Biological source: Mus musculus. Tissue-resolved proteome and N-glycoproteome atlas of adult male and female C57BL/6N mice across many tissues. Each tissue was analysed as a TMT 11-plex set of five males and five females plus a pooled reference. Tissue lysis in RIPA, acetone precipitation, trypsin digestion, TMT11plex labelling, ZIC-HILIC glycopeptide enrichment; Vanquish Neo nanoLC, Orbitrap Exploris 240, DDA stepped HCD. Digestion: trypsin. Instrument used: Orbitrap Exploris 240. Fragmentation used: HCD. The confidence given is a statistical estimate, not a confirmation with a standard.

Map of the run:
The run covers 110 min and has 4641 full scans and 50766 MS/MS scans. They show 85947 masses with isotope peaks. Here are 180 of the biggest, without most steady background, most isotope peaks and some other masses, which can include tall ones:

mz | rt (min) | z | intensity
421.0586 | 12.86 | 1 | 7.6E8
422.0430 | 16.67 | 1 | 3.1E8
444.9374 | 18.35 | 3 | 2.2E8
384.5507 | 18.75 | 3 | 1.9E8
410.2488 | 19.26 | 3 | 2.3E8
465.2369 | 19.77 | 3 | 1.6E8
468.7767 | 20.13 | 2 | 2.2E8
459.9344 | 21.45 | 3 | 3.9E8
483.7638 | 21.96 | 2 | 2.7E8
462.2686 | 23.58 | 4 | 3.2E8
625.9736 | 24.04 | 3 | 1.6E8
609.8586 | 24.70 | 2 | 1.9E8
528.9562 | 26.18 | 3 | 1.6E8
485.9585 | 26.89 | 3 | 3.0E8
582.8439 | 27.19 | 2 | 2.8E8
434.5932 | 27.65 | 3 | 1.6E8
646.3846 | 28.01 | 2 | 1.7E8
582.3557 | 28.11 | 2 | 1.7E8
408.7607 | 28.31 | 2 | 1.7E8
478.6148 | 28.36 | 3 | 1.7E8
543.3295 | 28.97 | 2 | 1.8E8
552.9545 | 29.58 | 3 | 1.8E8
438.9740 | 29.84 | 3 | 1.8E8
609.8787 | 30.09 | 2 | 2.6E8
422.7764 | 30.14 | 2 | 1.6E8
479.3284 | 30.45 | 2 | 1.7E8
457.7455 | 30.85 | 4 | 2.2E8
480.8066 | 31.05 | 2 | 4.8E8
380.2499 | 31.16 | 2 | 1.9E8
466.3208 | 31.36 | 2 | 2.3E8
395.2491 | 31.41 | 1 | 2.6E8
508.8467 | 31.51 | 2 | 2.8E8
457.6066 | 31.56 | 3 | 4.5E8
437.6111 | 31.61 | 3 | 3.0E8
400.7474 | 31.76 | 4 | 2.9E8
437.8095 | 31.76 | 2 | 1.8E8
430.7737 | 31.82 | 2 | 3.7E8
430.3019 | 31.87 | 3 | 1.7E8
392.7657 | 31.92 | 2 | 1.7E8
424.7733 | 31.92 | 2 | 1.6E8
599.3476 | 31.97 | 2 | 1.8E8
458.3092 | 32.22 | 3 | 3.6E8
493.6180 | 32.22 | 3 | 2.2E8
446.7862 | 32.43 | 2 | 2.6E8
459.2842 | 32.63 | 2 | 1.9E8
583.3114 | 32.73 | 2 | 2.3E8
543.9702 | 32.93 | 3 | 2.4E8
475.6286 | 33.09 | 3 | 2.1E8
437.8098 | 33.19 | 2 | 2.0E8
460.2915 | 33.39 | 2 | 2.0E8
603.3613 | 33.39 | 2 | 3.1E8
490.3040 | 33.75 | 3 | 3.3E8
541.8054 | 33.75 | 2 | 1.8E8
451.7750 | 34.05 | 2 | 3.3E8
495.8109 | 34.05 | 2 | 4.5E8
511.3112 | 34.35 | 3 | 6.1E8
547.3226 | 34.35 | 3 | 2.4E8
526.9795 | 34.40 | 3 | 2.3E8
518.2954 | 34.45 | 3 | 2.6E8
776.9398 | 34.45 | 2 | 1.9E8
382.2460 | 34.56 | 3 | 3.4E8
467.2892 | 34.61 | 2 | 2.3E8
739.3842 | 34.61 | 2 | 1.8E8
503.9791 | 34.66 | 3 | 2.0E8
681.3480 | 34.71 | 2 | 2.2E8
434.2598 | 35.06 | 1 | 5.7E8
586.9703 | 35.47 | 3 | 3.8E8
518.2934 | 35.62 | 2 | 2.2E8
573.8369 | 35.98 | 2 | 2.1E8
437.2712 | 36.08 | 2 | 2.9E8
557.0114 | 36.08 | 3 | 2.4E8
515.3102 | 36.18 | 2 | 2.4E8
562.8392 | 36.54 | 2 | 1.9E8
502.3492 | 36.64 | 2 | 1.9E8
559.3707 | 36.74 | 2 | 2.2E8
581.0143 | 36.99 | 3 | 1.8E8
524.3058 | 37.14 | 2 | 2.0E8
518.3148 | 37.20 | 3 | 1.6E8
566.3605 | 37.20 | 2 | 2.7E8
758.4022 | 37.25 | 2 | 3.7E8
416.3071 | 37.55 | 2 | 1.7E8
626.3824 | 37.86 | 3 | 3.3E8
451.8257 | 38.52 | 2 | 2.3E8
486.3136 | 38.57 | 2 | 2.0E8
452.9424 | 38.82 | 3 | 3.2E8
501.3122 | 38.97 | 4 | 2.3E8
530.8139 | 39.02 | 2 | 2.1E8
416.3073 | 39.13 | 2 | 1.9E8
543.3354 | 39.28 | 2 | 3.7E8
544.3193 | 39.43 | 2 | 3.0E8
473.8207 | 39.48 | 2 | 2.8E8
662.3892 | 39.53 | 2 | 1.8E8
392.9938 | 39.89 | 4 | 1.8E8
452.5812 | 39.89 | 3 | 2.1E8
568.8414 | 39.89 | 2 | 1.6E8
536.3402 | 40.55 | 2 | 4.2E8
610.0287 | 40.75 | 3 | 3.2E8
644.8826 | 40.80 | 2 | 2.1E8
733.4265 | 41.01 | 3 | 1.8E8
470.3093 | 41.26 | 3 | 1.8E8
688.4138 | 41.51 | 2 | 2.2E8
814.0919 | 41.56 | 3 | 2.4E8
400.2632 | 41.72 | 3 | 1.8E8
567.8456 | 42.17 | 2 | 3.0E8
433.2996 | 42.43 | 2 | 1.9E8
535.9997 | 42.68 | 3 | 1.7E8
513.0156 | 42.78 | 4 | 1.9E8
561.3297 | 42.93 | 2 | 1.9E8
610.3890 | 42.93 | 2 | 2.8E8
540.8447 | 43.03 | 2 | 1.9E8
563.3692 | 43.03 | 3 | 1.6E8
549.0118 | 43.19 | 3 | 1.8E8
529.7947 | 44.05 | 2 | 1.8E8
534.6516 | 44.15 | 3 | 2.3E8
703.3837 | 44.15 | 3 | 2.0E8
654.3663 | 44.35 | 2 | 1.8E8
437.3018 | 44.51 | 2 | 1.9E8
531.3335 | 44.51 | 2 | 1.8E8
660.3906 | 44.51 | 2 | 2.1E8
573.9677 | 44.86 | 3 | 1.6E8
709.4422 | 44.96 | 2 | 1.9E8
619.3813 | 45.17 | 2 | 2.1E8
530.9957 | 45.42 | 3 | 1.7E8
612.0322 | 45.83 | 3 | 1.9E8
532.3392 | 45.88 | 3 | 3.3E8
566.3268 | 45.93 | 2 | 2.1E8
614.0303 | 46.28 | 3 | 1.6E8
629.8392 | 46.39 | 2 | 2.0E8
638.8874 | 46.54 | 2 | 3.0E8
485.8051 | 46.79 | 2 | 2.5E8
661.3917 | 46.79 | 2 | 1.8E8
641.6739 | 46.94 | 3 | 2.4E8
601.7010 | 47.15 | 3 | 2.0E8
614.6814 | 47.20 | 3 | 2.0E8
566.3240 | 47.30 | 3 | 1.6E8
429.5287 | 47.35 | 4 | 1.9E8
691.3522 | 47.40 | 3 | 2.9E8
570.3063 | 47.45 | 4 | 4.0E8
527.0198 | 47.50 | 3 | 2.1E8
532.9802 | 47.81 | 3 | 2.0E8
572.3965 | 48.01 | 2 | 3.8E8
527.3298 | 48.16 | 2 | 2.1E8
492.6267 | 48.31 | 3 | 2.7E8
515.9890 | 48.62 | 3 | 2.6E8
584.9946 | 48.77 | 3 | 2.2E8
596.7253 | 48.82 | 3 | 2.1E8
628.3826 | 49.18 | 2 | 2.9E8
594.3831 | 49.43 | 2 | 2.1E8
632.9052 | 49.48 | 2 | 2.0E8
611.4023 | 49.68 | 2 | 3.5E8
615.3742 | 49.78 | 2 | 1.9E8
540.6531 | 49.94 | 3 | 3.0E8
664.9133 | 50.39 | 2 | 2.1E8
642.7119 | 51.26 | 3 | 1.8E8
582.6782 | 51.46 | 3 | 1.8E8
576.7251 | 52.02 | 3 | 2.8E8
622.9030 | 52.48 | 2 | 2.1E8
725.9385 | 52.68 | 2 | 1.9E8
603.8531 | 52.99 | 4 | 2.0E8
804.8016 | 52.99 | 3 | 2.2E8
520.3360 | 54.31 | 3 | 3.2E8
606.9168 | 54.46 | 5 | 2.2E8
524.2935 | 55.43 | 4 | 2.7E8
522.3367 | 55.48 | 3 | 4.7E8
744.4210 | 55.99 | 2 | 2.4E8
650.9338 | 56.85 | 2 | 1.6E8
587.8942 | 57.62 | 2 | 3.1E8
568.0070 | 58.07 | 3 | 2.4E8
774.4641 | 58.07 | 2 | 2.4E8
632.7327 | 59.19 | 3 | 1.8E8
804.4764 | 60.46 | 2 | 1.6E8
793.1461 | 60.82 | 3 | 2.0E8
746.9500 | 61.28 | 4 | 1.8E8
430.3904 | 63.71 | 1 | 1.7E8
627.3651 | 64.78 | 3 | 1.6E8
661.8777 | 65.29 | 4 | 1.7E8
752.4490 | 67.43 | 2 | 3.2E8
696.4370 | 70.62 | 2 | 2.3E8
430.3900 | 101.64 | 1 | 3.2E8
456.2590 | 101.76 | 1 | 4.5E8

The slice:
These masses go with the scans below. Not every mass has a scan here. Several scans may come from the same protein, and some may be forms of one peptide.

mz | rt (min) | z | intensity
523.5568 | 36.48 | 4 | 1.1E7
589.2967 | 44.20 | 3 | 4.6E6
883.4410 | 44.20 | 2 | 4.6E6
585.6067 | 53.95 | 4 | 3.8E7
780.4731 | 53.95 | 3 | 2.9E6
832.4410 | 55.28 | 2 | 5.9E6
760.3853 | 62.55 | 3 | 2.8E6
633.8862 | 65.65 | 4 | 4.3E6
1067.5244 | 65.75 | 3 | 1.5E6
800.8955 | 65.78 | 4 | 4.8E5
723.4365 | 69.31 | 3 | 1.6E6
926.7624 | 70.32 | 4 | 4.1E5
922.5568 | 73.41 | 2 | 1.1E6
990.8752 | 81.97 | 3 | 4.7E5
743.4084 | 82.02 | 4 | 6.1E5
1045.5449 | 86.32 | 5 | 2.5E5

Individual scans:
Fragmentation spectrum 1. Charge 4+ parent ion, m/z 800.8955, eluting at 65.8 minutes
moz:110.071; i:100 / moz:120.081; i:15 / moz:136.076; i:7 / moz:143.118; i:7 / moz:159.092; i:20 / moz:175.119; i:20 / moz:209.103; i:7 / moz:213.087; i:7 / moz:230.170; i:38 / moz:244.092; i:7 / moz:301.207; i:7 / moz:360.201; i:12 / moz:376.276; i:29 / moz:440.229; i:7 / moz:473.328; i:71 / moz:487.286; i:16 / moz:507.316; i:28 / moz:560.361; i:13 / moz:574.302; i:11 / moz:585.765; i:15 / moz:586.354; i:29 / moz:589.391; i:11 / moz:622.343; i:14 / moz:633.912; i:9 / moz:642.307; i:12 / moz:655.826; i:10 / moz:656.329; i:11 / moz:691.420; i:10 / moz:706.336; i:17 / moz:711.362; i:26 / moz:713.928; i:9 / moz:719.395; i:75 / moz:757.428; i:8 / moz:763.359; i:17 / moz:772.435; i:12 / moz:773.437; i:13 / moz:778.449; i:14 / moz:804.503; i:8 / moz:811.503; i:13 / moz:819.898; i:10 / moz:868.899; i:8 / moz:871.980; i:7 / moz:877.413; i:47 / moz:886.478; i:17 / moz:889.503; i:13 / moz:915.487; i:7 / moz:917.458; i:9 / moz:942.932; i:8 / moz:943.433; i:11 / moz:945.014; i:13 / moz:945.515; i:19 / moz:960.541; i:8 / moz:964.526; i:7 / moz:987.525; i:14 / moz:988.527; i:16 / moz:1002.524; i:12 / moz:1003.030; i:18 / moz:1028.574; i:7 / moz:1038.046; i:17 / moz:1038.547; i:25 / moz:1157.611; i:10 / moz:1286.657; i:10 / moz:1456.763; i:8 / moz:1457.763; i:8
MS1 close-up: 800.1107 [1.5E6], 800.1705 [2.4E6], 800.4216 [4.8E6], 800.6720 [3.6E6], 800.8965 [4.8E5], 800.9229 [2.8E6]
Interpreted peaks: 376.276 is y1 +K(tmt), 507.316 is y2 +M, 622.343 is y3 +D, 719.395 is y4 +P, 360.201 is y4(2+), 889.503 is y6 +GL, 960.541 is y7 +A, 574.302 is b4, 711.362 is b5 +H, 440.229 is b7(2+) +PA, 585.765 is b9(2+) +MC(cam), 642.307 is b10(2+) +L, 706.336 is b11(2+) +Q, 763.359 is b12(2+) +N, 819.898 is b13(2+) +L, 877.413 is b14(2+) +D, 942.932 is b15(2+) +M, 868.899 is b14-NH3(2+), 209.103 is internal-AH, 213.087 is internal-PD, 244.092 is internal-NE, 110.071 is H immonium, 230.170 is tag ion, 943.433 is b15(2+)+i
ID: (tmt)-DGTAHPAMC(cam)LQNLDMLNEAGLPDMK(tmt) [very high, 99%]
Probable co-eluting peptide: (tmt)-AWVWNTHADFADEC(cam)PK(tmt)PELLAIR [z=4] - 175.119 is y1, 487.286 is b2, 586.354 is b3, 772.435 is b4, 811.503 is y7, 886.478 is b5, 987.525 is b6

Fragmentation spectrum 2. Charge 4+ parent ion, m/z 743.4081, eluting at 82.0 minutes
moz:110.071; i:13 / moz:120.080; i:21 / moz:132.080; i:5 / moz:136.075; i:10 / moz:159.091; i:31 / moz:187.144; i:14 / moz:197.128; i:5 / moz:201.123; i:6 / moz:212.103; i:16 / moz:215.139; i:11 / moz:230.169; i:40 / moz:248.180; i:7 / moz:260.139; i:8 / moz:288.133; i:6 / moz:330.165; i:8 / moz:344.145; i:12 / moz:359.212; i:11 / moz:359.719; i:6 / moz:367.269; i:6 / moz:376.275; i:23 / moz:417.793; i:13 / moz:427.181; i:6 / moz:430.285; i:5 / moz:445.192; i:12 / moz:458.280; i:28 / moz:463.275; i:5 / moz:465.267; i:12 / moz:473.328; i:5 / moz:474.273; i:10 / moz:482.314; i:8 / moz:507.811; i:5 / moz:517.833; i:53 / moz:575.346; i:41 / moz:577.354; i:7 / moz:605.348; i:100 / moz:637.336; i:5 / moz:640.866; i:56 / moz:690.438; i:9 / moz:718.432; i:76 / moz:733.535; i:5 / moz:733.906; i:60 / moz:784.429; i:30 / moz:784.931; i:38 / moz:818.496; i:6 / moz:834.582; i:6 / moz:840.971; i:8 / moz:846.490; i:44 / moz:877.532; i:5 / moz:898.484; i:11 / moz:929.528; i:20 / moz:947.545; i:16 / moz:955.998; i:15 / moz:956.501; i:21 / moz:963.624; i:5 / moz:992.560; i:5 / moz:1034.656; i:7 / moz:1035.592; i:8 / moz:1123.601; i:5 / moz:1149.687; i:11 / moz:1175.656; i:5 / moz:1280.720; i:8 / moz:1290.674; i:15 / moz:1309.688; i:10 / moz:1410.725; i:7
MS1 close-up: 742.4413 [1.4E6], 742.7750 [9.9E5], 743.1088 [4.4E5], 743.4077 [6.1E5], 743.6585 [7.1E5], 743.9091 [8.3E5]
Interpreted peaks: 376.275 is y1 +K(tmt), 733.535 is y2 +K(tmt), 367.269 is y2(2+), 834.582 is y3 +T, 417.793 is y3(2+), 963.624 is y4 +E, 482.314 is y4(2+), 1034.656 is y5 +A, 517.833 is y5(2+), 1149.687 is y6 +D, 575.346 is y6(2+), 1280.720 is y7 +M, 640.866 is y7(2+), 733.906 is y8(2+) +W, 784.429 is y9(2+) +T, 840.971 is y10(2+) +L, 898.484 is y11(2+) +D, 955.998 is y12(2+) +D, 359.212 is b1 +(tmt)-E, 458.280 is b2 +V, 605.348 is b3 +F, 718.432 is b4 +I, 846.490 is b5 +Q, 947.545 is b6 +T, 1175.656 is b8 +LD, 1290.674 is b9 +D, 929.528 is b6-H2O, 430.285 is a2, 577.354 is a3, 690.438 is a4, 818.496 is a5, 187.144 is internal-TL-CO, 197.128 is internal-TL-H2O, 215.139 is internal-TL, 260.139 is internal-TW-CO, 288.133 is internal-TW, 330.165 is internal-TLD, 344.145 is internal-LDD, 445.192 is internal-TLDD, 120.080 is F immonium, 159.091 is W immonium, 230.169 is tag ion, 784.931 is y9(2+)+i, 956.501 is y12(2+)+i
ID: (tmt)-EVFIQTLDDLTWMDAETK(tmt)K(tmt) [very high, 99%]

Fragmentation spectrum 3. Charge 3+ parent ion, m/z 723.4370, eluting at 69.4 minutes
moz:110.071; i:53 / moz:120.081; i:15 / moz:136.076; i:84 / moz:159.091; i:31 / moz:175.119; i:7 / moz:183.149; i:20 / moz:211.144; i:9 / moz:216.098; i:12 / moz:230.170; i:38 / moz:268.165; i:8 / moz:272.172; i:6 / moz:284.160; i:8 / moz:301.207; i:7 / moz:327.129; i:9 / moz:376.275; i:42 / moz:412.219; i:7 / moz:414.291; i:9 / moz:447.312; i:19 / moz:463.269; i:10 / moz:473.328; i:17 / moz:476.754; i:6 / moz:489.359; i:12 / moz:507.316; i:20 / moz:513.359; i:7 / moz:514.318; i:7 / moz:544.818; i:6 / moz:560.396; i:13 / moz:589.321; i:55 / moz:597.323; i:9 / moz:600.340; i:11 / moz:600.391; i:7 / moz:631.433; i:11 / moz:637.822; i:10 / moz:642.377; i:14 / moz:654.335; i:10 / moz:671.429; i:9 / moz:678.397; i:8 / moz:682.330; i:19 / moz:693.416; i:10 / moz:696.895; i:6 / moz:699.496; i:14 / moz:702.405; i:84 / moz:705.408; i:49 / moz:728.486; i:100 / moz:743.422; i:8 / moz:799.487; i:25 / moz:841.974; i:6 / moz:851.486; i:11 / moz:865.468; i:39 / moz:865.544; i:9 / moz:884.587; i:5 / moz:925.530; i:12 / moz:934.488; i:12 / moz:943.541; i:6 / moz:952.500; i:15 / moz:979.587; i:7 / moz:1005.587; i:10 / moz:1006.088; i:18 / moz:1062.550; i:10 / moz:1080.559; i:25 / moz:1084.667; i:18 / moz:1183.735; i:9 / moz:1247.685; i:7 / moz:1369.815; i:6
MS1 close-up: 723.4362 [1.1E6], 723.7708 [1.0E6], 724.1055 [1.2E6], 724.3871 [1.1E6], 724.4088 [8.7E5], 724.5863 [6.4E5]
Interpreted peaks: 175.119 is y1 +R, 272.172 is y2 +P, 884.587 is y6, 507.316 is y7(2+) +E, 1084.667 is y8 +A, 1183.735 is y9 +V, 1369.815 is y10 +W, 301.207 is b1 +(tmt)-A, 414.291 is b2 +L, 513.359 is b3 +V, 600.391 is b4 +S, 671.429 is b5 +A, 799.487 is b6 +Q, 159.091 is W immonium, 230.170 is tag ion
ID: (tmt)-ALVSAQWVAEALK(tmt)APR [very high, 99%]

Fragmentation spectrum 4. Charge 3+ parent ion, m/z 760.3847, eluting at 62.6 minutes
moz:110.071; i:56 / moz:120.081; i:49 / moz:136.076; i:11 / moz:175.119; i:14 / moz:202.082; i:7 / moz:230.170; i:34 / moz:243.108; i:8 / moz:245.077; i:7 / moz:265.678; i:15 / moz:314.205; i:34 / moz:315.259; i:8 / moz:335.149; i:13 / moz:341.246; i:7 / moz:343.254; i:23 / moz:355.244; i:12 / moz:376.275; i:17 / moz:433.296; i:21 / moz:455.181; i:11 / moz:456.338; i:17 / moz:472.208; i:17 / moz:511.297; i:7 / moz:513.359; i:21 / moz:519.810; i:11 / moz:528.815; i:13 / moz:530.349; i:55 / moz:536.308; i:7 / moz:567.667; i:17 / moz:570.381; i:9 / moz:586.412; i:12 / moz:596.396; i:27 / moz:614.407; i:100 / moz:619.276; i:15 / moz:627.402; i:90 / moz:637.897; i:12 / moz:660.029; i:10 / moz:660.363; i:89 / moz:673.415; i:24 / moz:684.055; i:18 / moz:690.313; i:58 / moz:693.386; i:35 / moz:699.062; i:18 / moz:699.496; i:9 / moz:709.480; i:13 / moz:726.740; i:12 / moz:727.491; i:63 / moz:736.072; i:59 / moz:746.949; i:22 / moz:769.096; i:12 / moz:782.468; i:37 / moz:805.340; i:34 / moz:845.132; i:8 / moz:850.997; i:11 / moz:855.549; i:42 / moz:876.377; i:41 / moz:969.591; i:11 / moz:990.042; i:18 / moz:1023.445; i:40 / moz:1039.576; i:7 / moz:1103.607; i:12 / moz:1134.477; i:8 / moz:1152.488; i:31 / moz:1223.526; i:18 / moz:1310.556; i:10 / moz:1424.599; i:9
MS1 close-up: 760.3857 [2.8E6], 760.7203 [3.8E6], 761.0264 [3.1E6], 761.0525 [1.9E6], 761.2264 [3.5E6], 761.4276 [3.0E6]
Interpreted peaks: 175.119 is y1 +R, 335.149 is y2 +C(cam), 472.208 is y3 +H, 619.276 is y4 +F, 690.313 is y5 +A, 805.340 is y6 +D, 876.377 is y7 +A, 1023.445 is y8 +F, 1152.488 is y9 +E, 1223.526 is y10 +A, 1310.556 is y11 +S, 1424.599 is y12 +N, 343.254 is b1 +(tmt)-I, 456.338 is b2 +I, 513.359 is b3 +G, 614.407 is b4 +T, 727.491 is b5 +L, 855.549 is b6 +Q, 969.591 is b7 +N, 455.181 is y3-NH3, 1134.477 is y9-H2O, 596.396 is b4-H2O, 709.480 is b5-H2O, 315.259 is a1, 586.412 is a4, 699.496 is a5, 202.082 is internal-NS, 243.108 is internal-QN, 110.071 is H immonium, 120.081 is F immonium, 230.170 is tag ion
ID: (tmt)-IIGTLQNSAEFADAFHC(cam)R [very high, 99%]

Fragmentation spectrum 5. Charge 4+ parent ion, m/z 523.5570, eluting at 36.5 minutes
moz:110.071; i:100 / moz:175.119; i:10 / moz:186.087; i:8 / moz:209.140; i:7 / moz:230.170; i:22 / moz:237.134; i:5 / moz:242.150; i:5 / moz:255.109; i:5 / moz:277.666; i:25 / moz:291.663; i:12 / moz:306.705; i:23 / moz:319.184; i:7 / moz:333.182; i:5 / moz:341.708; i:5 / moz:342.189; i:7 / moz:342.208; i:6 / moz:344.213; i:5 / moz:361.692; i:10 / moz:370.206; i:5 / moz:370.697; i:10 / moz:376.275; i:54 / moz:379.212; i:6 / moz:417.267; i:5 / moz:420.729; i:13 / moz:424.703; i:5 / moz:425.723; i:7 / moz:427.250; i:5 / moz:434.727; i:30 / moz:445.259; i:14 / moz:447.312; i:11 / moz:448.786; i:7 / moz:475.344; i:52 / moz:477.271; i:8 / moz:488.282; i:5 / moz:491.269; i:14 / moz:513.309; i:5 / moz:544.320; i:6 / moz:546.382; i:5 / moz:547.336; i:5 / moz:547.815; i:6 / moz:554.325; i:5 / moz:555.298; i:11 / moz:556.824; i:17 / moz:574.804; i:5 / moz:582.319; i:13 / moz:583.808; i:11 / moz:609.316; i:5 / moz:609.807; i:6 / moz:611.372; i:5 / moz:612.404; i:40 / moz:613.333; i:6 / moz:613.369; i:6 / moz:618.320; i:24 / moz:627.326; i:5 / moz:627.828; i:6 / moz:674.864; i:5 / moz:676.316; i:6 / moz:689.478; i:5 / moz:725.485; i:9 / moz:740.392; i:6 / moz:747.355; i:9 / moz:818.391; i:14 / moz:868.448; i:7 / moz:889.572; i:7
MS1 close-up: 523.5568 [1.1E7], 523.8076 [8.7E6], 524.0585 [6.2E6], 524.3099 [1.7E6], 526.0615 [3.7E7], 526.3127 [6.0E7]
Interpreted peaks: 376.275 is y1 +K(tmt), 475.344 is y2 +V, 612.404 is y3 +H, 306.705 is y3(2+), 725.485 is y4 +I, 344.213 is b1 +(tmt)-N, 445.259 is b2 +T, 582.319 is b3 +H, 291.663 is b3(2+), 342.189 is b4(2+) +T, 740.392 is b5 +G, 370.697 is b5(2+), 868.448 is b6 +Q, 434.727 is b6(2+), 491.269 is b7(2+) +I, 555.298 is b8(2+) +Q, 583.808 is b9(2+) +G, 627.326 is b10(2+) +S, 547.336 is y8-NH3(2+), 427.250 is b2-H2O, 333.182 is b4-H2O(2+), 361.692 is b5-H2O(2+), 425.723 is b6-H2O(2+), 574.804 is b9-H2O(2+), 618.320 is b10-H2O(2+), 674.864 is b11-H2O(2+), 417.267 is a2, 554.325 is a3, 186.087 is internal-GQ, 209.140 is internal-HV-CO, 237.134 is internal-HV, 242.150 is internal-QI, 370.206 is internal-QIQ, 110.071 is H immonium, 230.170 is tag ion, 627.828 is b10(2+)+i
ID: (tmt)-NTHTGQIQGSLIHVK(tmt) [very high, 99%]

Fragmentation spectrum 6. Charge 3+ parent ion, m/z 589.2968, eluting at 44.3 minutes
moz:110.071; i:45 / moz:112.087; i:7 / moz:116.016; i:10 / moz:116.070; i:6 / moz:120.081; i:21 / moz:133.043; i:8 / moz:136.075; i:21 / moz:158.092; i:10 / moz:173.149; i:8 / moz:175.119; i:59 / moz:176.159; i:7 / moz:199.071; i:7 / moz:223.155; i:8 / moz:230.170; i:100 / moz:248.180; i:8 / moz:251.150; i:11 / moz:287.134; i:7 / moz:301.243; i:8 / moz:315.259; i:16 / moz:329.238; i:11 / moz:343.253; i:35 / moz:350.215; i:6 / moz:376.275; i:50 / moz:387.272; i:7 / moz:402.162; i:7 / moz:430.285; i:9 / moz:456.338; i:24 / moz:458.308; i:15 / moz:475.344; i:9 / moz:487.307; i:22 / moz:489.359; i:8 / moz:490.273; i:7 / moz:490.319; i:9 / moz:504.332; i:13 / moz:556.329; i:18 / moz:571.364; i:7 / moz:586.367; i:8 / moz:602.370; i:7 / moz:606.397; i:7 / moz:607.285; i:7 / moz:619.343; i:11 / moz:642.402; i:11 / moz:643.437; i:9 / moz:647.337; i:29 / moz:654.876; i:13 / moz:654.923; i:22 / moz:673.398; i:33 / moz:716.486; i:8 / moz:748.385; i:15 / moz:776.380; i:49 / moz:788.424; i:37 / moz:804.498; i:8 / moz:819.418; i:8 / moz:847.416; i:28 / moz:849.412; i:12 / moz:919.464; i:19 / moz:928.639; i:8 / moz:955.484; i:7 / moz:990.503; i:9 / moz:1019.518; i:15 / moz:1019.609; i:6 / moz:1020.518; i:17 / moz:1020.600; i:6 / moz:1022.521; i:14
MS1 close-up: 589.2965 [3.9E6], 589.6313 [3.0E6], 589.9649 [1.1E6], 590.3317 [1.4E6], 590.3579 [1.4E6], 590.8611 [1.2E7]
Interpreted peaks: 175.119 is y1 +R, 387.272 is y3 +LV, 458.308 is y4 +A, 586.367 is y5 +Q, 673.398 is y6 +S, 788.424 is y7 +D, 919.464 is y8 +M, 990.503 is y9 +A, 343.253 is b1 +(tmt)-L, 430.285 is b2 +S, 487.307 is b3 +G, 647.337 is b4 +C(cam), 776.380 is b5 +E, 847.416 is b6 +A, 158.092 is y1-NH3, 315.259 is a1, 619.343 is a4, 748.385 is a5, 819.418 is a6, 287.134 is internal-SQA, 402.162 is internal-DSQA, 112.087 is R-NH3 immonium, 133.043 is C(cam) immonium, 230.170 is tag ion
ID: (tmt)-LSGC(cam)EAMDSQALVR [very high, 99%]

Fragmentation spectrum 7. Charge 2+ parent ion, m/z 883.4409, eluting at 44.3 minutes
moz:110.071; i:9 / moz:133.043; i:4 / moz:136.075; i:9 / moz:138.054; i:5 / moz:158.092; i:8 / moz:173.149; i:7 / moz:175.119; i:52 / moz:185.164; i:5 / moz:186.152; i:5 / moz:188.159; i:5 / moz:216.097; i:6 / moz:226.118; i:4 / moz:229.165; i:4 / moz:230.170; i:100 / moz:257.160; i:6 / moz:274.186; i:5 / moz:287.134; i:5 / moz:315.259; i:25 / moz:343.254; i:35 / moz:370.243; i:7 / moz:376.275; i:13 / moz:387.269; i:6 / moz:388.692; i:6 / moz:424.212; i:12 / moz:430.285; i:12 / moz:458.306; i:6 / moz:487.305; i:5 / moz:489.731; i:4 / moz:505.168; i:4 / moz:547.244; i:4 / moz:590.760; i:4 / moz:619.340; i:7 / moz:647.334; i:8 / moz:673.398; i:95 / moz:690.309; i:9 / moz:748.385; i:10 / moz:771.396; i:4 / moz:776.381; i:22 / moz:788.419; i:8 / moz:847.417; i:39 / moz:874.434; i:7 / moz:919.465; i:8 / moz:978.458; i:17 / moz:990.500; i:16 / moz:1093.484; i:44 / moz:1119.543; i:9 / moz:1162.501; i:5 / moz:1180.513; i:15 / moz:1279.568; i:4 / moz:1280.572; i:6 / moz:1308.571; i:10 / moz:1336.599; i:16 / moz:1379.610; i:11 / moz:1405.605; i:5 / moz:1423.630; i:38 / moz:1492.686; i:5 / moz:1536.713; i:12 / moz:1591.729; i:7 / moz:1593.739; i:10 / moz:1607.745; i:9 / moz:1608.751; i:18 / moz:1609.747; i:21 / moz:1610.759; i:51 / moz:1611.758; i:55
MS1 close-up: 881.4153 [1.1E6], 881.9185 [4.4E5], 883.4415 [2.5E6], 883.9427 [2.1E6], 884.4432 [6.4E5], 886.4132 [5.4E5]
The same neutral mass as scan 6, at another charge and at about the same time. Recurring here: that scan's b6, y1, y3, y4, y6, y7, y8 and y9.
Interpreted peaks: 175.119 is y1 +R, 274.186 is y2 +V, 387.269 is y3 +L, 458.306 is y4 +A, 673.398 is y6 +SQ, 788.419 is y7 +D, 919.465 is y8 +M, 990.500 is y9 +A, 1119.543 is y10 +E, 1279.568 is y11 +C(cam), 1336.599 is y12 +G, 1423.630 is y13 +S, 343.254 is b1 +(tmt)-L, 430.285 is b2 +S, 487.305 is b3 +G, 647.334 is b4 +C(cam), 776.381 is b5 +E, 847.417 is b6 +A, 978.458 is b7 +M, 1093.484 is b8 +D, 1180.513 is b9 +S, 1308.571 is b10 +Q, 1379.610 is b11 +A, 1492.686 is b12 +L, 158.092 is y1-NH3, 257.160 is y2-NH3, 370.243 is y3-NH3, 771.396 is y7-NH3, 1405.605 is y13-H2O, 1162.501 is b9-H2O, 315.259 is a1, 619.340 is a4, 748.385 is a5, 1280.572 is a10, 874.434 is parent-H2O(2+), 216.097 is internal-SQ, 287.134 is internal-SQA, 133.043 is C(cam) immonium, 230.170 is tag ion
ID: (tmt)-LSGC(cam)EAMDSQALVR [very high, 99%]

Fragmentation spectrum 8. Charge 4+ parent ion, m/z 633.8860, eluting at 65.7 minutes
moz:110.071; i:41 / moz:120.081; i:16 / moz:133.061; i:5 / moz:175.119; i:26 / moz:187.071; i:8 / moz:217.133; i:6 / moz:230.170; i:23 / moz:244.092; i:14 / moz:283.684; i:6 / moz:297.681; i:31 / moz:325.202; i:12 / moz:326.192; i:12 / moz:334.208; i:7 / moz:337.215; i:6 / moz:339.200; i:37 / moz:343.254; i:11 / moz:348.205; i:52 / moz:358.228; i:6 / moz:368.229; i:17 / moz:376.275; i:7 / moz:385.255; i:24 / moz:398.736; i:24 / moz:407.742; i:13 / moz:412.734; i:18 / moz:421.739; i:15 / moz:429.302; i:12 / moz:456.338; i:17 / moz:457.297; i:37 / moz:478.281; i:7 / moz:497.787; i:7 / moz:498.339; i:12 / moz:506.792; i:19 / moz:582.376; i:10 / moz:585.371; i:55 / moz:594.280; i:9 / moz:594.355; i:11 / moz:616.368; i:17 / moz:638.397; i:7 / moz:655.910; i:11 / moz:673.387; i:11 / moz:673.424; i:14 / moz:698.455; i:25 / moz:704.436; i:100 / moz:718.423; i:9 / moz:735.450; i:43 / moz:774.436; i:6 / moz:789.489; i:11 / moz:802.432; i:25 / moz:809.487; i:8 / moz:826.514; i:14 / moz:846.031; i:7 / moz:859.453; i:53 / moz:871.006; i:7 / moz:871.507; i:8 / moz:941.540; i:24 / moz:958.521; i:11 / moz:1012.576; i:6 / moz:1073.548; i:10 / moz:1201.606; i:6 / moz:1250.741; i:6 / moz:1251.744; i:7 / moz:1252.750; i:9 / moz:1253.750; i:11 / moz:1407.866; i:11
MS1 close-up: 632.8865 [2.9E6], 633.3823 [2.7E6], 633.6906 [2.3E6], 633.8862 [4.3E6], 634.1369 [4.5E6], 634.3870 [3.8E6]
Interpreted peaks: 175.119 is y1 +R, 385.255 is y3 +PL, 638.397 is y6 +PVG, 735.450 is y7 +P, 368.229 is y7(2+), 582.376 is y9(2+) +AK(tmt), 655.910 is y10(2+) +F, 1407.866 is y11 +P, 704.436 is y11(2+), 789.489 is y13(2+) +GI, 846.031 is y14(2+) +L, 358.228 is b2 +(tmt)-AG, 457.297 is b3 +V, 594.355 is b4 +H, 297.681 is b4(2+), 348.205 is b5(2+) +T, 421.739 is b6(2+) +F, 478.281 is b7(2+) +L, 1012.576 is b8 +G, 506.792 is b8(2+), 718.423 is y7-NH3, 339.200 is b5-H2O(2+), 412.734 is b6-H2O(2+), 497.787 is b8-H2O(2+), 429.302 is a3, 673.424 is internal-PFAK(tmt), 110.071 is H immonium, 120.081 is F immonium, 230.170 is tag ion
ID: (tmt)-AGVHTFLGIPFAK(tmt)PPVGPLR [very high, 99%]
Probable co-eluting peptide: (tmt)-ILC(cam)GEGVDQLSLPLR [z=3] - 456.338 is b2, 498.339 is y4, 585.371 is y5, 616.368 is b3, 673.387 is b4, 698.455 is y6, 802.432 is b5, 826.514 is y7, 859.453 is b6, 941.540 is y8, 958.521 is b7, 1073.548 is b8, 1201.606 is b9

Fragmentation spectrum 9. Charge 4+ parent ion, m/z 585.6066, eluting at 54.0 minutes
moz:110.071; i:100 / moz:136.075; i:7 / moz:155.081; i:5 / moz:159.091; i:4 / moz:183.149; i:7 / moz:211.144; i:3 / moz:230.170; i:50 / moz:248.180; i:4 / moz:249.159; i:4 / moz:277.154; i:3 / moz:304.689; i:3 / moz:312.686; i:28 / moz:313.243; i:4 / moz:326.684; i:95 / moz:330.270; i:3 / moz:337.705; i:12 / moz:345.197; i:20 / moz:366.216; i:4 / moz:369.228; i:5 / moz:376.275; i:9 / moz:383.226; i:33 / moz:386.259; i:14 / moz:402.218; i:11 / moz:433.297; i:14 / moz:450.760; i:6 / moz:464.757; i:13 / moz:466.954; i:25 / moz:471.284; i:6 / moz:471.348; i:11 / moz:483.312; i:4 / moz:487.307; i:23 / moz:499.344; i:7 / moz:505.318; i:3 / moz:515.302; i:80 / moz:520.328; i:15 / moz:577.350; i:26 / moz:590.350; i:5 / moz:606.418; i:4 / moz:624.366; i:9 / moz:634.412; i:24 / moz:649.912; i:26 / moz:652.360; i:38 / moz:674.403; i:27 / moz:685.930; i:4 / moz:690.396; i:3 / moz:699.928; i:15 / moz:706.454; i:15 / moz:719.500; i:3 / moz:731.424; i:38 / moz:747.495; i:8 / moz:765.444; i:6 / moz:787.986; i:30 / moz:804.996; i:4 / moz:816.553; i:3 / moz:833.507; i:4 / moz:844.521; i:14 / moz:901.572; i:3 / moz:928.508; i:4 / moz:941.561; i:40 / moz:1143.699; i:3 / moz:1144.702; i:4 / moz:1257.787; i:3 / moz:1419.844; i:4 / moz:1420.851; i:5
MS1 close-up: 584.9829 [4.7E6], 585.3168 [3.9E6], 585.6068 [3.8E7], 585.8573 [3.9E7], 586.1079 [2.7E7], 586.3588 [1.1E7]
Interpreted peaks: 376.275 is y1 +K(tmt), 433.297 is y2 +G, 520.328 is y3 +S, 577.350 is y4 +G, 674.403 is y5 +P, 337.705 is y5(2+), 731.424 is y6 +G, 366.216 is y6(2+), 941.561 is y8 +PL, 471.284 is y8(2+), 649.912 is y9(2+) +K(tmt), 706.454 is y10(2+) +L, 787.986 is y11(2+) +Y, 383.226 is b2-H2O, 155.081 is internal-GP, 183.149 is internal-PL-CO, 211.144 is internal-PL, 249.159 is internal-LY-CO, 277.154 is internal-LY, 471.348 is internal-LK(tmt), 634.412 is internal-YLK(tmt), 747.495 is internal-LYLK(tmt), 110.071 is H immonium, 136.075 is Y immonium, 230.170 is tag ion
ID: (tmt)-NGIHLYLK(tmt)PLGPGSGK(tmt) with an M+1 precursor [high, 90%]

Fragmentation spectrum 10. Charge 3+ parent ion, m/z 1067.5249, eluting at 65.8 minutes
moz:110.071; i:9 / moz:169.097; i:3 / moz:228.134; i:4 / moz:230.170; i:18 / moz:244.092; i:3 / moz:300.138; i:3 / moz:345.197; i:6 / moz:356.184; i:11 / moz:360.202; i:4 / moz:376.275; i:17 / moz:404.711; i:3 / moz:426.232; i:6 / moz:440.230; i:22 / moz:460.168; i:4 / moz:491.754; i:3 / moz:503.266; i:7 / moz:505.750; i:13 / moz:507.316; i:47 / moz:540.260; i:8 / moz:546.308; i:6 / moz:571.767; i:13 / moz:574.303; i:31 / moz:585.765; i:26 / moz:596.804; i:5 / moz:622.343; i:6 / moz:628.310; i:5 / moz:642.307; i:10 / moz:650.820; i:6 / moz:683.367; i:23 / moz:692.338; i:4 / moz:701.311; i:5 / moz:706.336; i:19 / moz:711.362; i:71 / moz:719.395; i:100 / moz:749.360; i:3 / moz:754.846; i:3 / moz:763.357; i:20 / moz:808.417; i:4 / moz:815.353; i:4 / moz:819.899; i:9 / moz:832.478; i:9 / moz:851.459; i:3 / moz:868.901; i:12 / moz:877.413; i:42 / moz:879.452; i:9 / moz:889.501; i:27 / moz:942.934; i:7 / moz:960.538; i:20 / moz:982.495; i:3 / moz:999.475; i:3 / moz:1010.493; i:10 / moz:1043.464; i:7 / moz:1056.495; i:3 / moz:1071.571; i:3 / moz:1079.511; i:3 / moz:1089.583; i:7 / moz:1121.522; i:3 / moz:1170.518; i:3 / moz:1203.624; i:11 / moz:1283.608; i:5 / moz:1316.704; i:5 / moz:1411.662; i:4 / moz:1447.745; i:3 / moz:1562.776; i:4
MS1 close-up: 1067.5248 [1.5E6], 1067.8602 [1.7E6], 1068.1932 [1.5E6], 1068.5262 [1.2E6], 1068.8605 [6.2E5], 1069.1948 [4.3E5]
Same neutral mass as scan 1, in a different charge state and at about the same time. Shared peaks include scan 1's b15(2+), y1, y2, y3, y4, y4(2+), y6 and y7.
Interpreted peaks: 376.275 is y1 +K(tmt), 507.316 is y2 +M, 622.343 is y3 +D, 719.395 is y4 +P, 360.202 is y4(2+), 832.478 is y5 +L, 889.501 is y6 +G, 960.538 is y7 +A, 1089.583 is y8 +E, 1203.624 is y9 +N, 1316.704 is y10 +L, 1447.745 is y11 +M, 1562.776 is y12 +D, 345.197 is b1 +(tmt)-D, 503.266 is b3 +GT, 574.303 is b4 +A, 711.362 is b5 +H, 356.184 is b5(2+), 808.417 is b6 +P, 404.711 is b6(2+), 879.452 is b7 +A, 440.230 is b7(2+), 1010.493 is b8 +M, 505.750 is b8(2+), 1170.518 is b9 +C(cam), 585.765 is b9(2+), 1283.608 is b10 +L, 642.307 is b10(2+), 1411.662 is b11 +Q, 706.336 is b11(2+), 763.357 is b12(2+) +N, 819.899 is b13(2+) +L, 877.413 is b14(2+) +D, 942.934 is b15(2+) +M, 999.475 is b16(2+) +L, 1056.495 is b17(2+) +N, 1071.571 is y8-H2O, 754.846 is b12-NH3(2+), 868.901 is b14-NH3(2+), 546.308 is a4, 683.367 is a5, 851.459 is a7, 982.495 is a8, 169.097 is internal-PA, 228.134 is internal-NL, 244.092 is internal-NE, 300.138 is internal-PAM, 460.168 is internal-PAMC(cam), 701.311 is internal-PAMC(cam)LQ, 110.071 is H immonium, 230.170 is tag ion
ID: (tmt)-DGTAHPAMC(cam)LQNLDMLNEAGLPDMK(tmt) [very high, 99%]

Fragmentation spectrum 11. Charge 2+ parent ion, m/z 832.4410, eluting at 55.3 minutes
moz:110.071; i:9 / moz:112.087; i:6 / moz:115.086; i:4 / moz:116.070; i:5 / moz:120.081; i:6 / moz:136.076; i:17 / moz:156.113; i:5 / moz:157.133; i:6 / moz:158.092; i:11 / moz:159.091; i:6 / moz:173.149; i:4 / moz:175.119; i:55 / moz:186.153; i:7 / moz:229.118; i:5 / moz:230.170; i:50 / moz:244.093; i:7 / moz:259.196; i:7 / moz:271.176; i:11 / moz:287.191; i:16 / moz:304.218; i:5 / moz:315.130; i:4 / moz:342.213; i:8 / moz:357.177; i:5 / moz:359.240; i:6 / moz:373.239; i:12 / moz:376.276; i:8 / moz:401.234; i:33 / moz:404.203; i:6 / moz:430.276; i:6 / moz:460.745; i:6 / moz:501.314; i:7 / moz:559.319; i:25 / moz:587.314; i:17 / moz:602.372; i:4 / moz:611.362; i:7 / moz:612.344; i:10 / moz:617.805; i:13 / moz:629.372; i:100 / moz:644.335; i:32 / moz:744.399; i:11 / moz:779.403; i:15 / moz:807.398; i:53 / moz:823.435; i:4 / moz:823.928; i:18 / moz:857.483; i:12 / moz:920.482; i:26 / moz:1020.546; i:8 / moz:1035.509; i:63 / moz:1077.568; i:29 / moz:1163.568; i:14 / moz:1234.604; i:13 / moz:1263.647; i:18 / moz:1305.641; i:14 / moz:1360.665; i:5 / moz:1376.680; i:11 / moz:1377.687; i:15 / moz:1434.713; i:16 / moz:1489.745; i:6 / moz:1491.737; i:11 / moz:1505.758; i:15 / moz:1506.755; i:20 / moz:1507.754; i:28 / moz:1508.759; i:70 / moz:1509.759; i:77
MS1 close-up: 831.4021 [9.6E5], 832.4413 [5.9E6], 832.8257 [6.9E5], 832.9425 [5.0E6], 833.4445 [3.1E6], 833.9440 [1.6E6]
Interpreted peaks: 175.119 is y1 +R, 359.240 is y3 +AL, 430.276 is y4 +A, 501.314 is y5 +A, 629.372 is y6 +Q, 744.399 is y7 +D, 857.483 is y8 +L, 1020.546 is y9 +Y, 1077.568 is y10 +G, 1263.647 is y11 +W, 1377.687 is y12 +N, 287.191 is b1 +(tmt)-G, 401.234 is b2 +N, 587.314 is b3 +W, 644.335 is b4 +G, 807.398 is b5 +Y, 920.482 is b6 +L, 1035.509 is b7 +D, 1163.568 is b8 +Q, 1234.604 is b9 +A, 1305.641 is b10 +A, 1376.680 is b11 +A, 158.092 is y1-NH3, 271.176 is y2-NH3, 342.213 is y3-NH3, 612.344 is y6-NH3, 1360.665 is y12-NH3, 259.196 is a1, 373.239 is a2, 559.319 is a3, 779.403 is a5, 823.435 is parent-H2O(2+), 823.928 is parent-NH3(2+), 229.118 is internal-LD, 244.093 is internal-DQ, 315.130 is internal-DQA, 357.177 is internal-LDQ, 112.087 is R-NH3 immonium, 136.076 is Y immonium, 159.091 is W immonium, 230.170 is tag ion
ID: (tmt)-GNWGYLDQAAALR [very high, 99%]

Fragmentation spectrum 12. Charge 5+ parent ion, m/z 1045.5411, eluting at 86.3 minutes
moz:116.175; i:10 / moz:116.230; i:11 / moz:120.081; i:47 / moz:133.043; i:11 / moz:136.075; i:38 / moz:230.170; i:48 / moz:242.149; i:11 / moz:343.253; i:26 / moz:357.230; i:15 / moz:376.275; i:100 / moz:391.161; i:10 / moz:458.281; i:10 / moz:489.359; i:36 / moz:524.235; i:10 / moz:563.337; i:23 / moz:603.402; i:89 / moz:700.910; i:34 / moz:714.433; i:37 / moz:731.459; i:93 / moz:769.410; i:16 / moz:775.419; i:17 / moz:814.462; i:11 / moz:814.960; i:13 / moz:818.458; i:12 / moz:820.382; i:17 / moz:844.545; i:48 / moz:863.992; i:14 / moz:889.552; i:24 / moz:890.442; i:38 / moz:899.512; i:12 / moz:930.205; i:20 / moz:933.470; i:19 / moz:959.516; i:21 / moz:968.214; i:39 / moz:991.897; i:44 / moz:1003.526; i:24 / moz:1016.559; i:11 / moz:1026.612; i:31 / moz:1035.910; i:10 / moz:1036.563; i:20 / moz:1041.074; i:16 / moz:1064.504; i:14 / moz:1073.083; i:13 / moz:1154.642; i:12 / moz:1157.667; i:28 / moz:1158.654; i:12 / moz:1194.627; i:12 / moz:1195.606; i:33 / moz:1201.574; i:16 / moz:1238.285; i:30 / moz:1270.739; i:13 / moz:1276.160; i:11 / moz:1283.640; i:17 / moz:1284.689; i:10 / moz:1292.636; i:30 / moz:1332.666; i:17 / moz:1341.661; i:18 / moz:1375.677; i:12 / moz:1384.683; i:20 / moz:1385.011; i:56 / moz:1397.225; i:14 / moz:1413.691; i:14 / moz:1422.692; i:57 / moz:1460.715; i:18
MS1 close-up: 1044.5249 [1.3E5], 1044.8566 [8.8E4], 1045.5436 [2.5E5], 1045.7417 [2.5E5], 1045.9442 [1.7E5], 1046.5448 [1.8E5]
Interpreted peaks: 376.275 is y1 +K(tmt), 489.359 is y2 +L, 603.402 is y3 +N, 731.459 is y4 +Q, 844.545 is y5 +I, 343.253 is b1 +(tmt)-I, 563.337 is b3 +GY, 775.419 is b5 +PD, 890.442 is b6 +D, 1003.526 is b7 +I, 959.516 is b13(2+), 1073.083 is b15(2+) +LN, 1194.627 is b17(2+) +NE, 1276.160 is b18(2+) +Y, 1397.225 is b20(2+) +LE, 1238.285 is b27(3+), 1292.636 is b28(3+) +Y, 1341.661 is b29(3+) +F, 1384.683 is b30(3+) +E, 1422.692 is b31(3+) +N, 714.433 is y4-NH3, 933.470 is y13-H2O(2+), 242.149 is internal-IQ, 391.161 is internal-FEN, 120.081 is F immonium, 136.075 is Y immonium, 230.170 is tag ion, 1385.011 is b30(3+)+i
ID: (tmt)-IGYPDDIISNENK(tmt)LNNEYLELNYREDEYFENIIQNLK(tmt) with an M+1 precursor [high, 90%]

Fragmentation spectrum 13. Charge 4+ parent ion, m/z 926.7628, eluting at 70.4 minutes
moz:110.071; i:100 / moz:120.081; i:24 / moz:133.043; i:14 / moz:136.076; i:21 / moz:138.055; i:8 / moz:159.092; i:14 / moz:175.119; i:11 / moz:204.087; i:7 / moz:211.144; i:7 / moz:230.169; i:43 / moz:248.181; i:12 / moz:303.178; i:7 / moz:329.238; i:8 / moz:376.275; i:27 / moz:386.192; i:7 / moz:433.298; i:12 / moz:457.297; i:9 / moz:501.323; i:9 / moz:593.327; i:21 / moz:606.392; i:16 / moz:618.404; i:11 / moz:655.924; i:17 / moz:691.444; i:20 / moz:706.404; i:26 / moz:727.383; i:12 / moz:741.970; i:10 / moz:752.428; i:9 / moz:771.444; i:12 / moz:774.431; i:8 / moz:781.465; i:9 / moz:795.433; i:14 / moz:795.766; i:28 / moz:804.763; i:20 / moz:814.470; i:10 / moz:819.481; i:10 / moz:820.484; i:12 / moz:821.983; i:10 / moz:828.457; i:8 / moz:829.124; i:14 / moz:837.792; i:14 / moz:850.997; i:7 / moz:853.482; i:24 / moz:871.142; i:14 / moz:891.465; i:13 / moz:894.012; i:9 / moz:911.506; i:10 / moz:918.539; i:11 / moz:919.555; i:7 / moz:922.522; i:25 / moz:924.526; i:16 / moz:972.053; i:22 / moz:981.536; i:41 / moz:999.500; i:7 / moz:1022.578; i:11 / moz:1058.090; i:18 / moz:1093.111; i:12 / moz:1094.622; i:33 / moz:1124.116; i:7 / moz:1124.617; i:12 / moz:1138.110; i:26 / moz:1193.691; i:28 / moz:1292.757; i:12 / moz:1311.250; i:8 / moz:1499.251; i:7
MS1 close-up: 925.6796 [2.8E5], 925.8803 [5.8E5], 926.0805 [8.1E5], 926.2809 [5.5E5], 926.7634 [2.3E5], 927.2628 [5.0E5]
Interpreted peaks: 376.275 is y1 +K(tmt), 433.298 is y2 +G, 593.327 is y3 +C(cam), 706.404 is y4 +L, 853.482 is y5 +F, 924.526 is y6 +A, 981.536 is y7 +G, 1094.622 is y8 +L, 1193.691 is y9 +V, 1292.757 is y10 +V, 795.433 is y12(2+) +C(cam)H, 329.238 is b1 +(tmt)-V, 501.323 is b5(2+), 606.392 is b7(2+) +PL, 655.924 is b8(2+) +V, 691.444 is b9(2+) +A, 741.970 is b10(2+) +T, 821.983 is b11(2+) +C(cam), 894.012 is b13(2+) +GS, 922.522 is b14(2+) +G, 972.053 is b15(2+) +V, 1022.578 is b16(2+) +T, 1058.090 is b17(2+) +A, 1138.110 is b18(2+) +C(cam), 804.763 is b19(3+) +H, 837.792 is b20(3+) +V, 211.144 is internal-PL, 110.071 is H immonium, 120.081 is F immonium, 133.043 is C(cam) immonium, 230.169 is tag ion
ID: (tmt)-VDLSK(tmt)PLVATC(cam)GSGVTAC(cam)HVVLGAFLC(cam)GK(tmt) [very high, 99%]

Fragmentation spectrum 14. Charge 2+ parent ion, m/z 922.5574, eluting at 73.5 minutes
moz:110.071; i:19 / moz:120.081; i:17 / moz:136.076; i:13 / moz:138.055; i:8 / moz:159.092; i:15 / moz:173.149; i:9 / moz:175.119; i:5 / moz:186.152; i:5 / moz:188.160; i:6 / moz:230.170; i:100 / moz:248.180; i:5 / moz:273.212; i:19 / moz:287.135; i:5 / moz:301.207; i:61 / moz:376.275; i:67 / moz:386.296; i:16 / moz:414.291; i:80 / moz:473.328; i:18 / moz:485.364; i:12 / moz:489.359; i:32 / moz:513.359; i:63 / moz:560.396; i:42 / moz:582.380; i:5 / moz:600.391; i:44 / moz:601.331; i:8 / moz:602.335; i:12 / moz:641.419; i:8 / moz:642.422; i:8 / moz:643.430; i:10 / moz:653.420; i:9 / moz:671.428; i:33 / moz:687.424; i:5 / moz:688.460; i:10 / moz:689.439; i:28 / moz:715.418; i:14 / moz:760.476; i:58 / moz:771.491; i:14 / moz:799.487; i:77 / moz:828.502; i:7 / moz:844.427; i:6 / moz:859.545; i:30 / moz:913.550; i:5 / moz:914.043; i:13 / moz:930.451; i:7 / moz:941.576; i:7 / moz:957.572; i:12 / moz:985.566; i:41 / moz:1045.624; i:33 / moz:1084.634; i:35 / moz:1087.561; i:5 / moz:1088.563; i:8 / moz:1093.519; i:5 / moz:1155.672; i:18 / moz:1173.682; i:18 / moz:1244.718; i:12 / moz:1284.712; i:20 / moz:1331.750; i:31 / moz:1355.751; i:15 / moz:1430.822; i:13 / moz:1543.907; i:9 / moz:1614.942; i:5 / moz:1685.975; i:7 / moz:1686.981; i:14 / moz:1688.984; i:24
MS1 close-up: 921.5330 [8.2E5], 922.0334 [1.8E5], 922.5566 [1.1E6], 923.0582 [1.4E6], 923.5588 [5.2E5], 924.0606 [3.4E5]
Relative to scan 3, this peptide measures about 324.19 Da lighter. Shared peaks include that scan's b1, b2, b3, b4, b5 and b6. Moved by the same mass: scan 3's y6 to 560.396 (y3 here), y8 to 760.476 (y5 here), y9 to 859.545 (y6 here), y10 to 1045.624 (y7 here).
Interpreted peaks: 376.275 is y1 +K(tmt), 489.359 is y2 +L, 560.396 is y3 +A, 689.439 is y4 +E, 760.476 is y5 +A, 859.545 is y6 +V, 1045.624 is y7 +W, 1173.682 is y8 +Q, 1244.718 is y9 +A, 1331.750 is y10 +S, 1430.822 is y11 +V, 1543.907 is y12 +L, 301.207 is b1 +(tmt)-A, 414.291 is b2 +L, 513.359 is b3 +V, 600.391 is b4 +S, 671.428 is b5 +A, 799.487 is b6 +Q, 985.566 is b7 +W, 1084.634 is b8 +V, 1155.672 is b9 +A, 1284.712 is b10 +E, 1355.751 is b11 +A, 582.380 is b4-H2O, 653.420 is b5-H2O, 273.212 is a1, 386.296 is a2, 485.364 is a3, 643.430 is a5, 771.491 is a6, 957.572 is a7, 913.550 is parent-H2O(2+), 914.043 is parent-NH3(2+), 287.135 is internal-SAQ, 159.092 is W immonium, 230.170 is tag ion
ID: (tmt)-ALVSAQWVAEALK(tmt) [very high, 99%]

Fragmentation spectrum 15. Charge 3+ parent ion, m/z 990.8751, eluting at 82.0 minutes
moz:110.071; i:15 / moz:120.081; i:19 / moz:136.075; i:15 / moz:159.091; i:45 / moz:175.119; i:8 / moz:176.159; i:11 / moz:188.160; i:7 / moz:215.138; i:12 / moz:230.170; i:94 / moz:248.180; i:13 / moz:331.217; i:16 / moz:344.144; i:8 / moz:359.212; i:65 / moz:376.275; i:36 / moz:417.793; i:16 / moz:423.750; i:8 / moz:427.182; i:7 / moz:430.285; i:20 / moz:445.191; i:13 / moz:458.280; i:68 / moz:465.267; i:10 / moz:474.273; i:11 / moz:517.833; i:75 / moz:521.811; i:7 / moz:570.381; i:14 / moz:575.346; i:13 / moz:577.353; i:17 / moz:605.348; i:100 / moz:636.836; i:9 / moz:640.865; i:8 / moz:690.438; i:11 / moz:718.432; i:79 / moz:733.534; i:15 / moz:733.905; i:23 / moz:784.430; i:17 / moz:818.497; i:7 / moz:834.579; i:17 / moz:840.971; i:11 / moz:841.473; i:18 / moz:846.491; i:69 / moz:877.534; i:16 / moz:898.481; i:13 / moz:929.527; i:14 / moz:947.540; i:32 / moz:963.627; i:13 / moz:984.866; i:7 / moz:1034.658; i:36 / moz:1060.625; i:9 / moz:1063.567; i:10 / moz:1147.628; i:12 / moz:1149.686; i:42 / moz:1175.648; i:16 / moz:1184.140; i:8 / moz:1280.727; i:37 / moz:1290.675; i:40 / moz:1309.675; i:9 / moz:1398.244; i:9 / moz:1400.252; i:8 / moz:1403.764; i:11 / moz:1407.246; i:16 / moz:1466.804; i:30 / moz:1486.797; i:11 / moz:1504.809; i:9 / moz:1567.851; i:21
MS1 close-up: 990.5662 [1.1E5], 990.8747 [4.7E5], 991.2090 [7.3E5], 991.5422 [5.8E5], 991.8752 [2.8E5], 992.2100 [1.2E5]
The same neutral mass as scan 2, in a different charge state and at about the same time. The peaks in common include that scan's y6, y6(2+), y7, y7(2+), y8(2+), y9(2+), y10(2+) and y11(2+).
Interpreted peaks: 376.275 is y1 +K(tmt), 733.534 is y2 +K(tmt), 834.579 is y3 +T, 417.793 is y3(2+), 963.627 is y4 +E, 1034.658 is y5 +A, 517.833 is y5(2+), 1149.686 is y6 +D, 575.346 is y6(2+), 1280.727 is y7 +M, 640.865 is y7(2+), 1466.804 is y8 +W, 733.905 is y8(2+), 1567.851 is y9 +T, 784.430 is y9(2+), 840.971 is y10(2+) +L, 898.481 is y11(2+) +D, 359.212 is b1 +(tmt)-E, 458.280 is b2 +V, 605.348 is b3 +F, 718.432 is b4 +I, 846.491 is b5 +Q, 947.540 is b6 +T, 1060.625 is b7 +L, 1175.648 is b8 +D, 1290.675 is b9 +D, 1403.764 is b10 +L, 1504.809 is b11 +T, 929.527 is b6-H2O, 1486.797 is b11-H2O, 331.217 is a1, 430.285 is a2, 577.353 is a3, 690.438 is a4, 818.497 is a5, 984.866 is parent-H2O(3+), 215.138 is internal-TL, 344.144 is internal-LDD, 445.191 is internal-TLDD, 120.081 is F immonium, 159.091 is W immonium, 230.170 is tag ion, 841.473 is y10(2+)+i
ID: (tmt)-EVFIQTLDDLTWMDAETK(tmt)K(tmt) [very high, 99%]

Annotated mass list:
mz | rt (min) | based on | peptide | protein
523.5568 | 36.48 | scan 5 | (tmt)-NTHTGQIQGSLIHVK(tmt) | Ces2c
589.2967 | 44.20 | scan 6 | (tmt)-LSGC(cam)EAMDSQALVR | Ces2c
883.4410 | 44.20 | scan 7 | (tmt)-LSGC(cam)EAMDSQALVR | Ces2c
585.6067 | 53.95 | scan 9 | (tmt)-NGIHLYLK(tmt)PLGPGSGK(tmt) with an M+1 precursor | Cyp4b1
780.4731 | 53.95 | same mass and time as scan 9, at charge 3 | (tmt)-NGIHLYLK(tmt)PLGPGSGK(tmt) with an M+1 precursor | Cyp4b1
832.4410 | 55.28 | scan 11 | (tmt)-GNWGYLDQAAALR | Ces2c
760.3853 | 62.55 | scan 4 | (tmt)-IIGTLQNSAEFADAFHC(cam)R | Mme
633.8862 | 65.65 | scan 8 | (tmt)-AGVHTFLGIPFAK(tmt)PPVGPLR | Ces2c
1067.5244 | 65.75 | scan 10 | (tmt)-DGTAHPAMC(cam)LQNLDMLNEAGLPDMK(tmt) | Ces2c
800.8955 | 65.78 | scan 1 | (tmt)-DGTAHPAMC(cam)LQNLDMLNEAGLPDMK(tmt) | Ces2c
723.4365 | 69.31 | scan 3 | (tmt)-ALVSAQWVAEALK(tmt)APR | Mpst
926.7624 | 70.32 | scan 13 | (tmt)-VDLSK(tmt)PLVATC(cam)GSGVTAC(cam)HVVLGAFLC(cam)GK(tmt) | Mpst
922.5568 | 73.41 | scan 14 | (tmt)-ALVSAQWVAEALK(tmt) | Mpst
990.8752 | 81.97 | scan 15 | (tmt)-EVFIQTLDDLTWMDAETK(tmt)K(tmt) | Mme
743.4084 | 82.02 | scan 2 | (tmt)-EVFIQTLDDLTWMDAETK(tmt)K(tmt) | Mme
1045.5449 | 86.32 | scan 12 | (tmt)-IGYPDDIISNENK(tmt)LNNEYLELNYREDEYFENIIQNLK(tmt) with an M+1 precursor | Mme

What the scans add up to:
- Scans 1, 5, 6, 7, 8, 10 and 11: 5 peptides of Acylcarnitine hydrolase (Ces2c, Q91WG0). These scans cover residues 37-51, 55-74, 89-113, 196-208 and 279-292 of its 561 residues.
- Scans 2, 4, 12 and 15: 3 peptides of Neprilysin (Mme, Q61391). These scans cover residues 449-467, 480-516 and 719-736 of its 750 residues.
- Scans 3, 13 and 14: 3 peptides of 3-mercaptopyruvate sulfurtransferase (Mpst, Q99J99). These scans cover residues 9-24 and 238-266 of its 297 residues.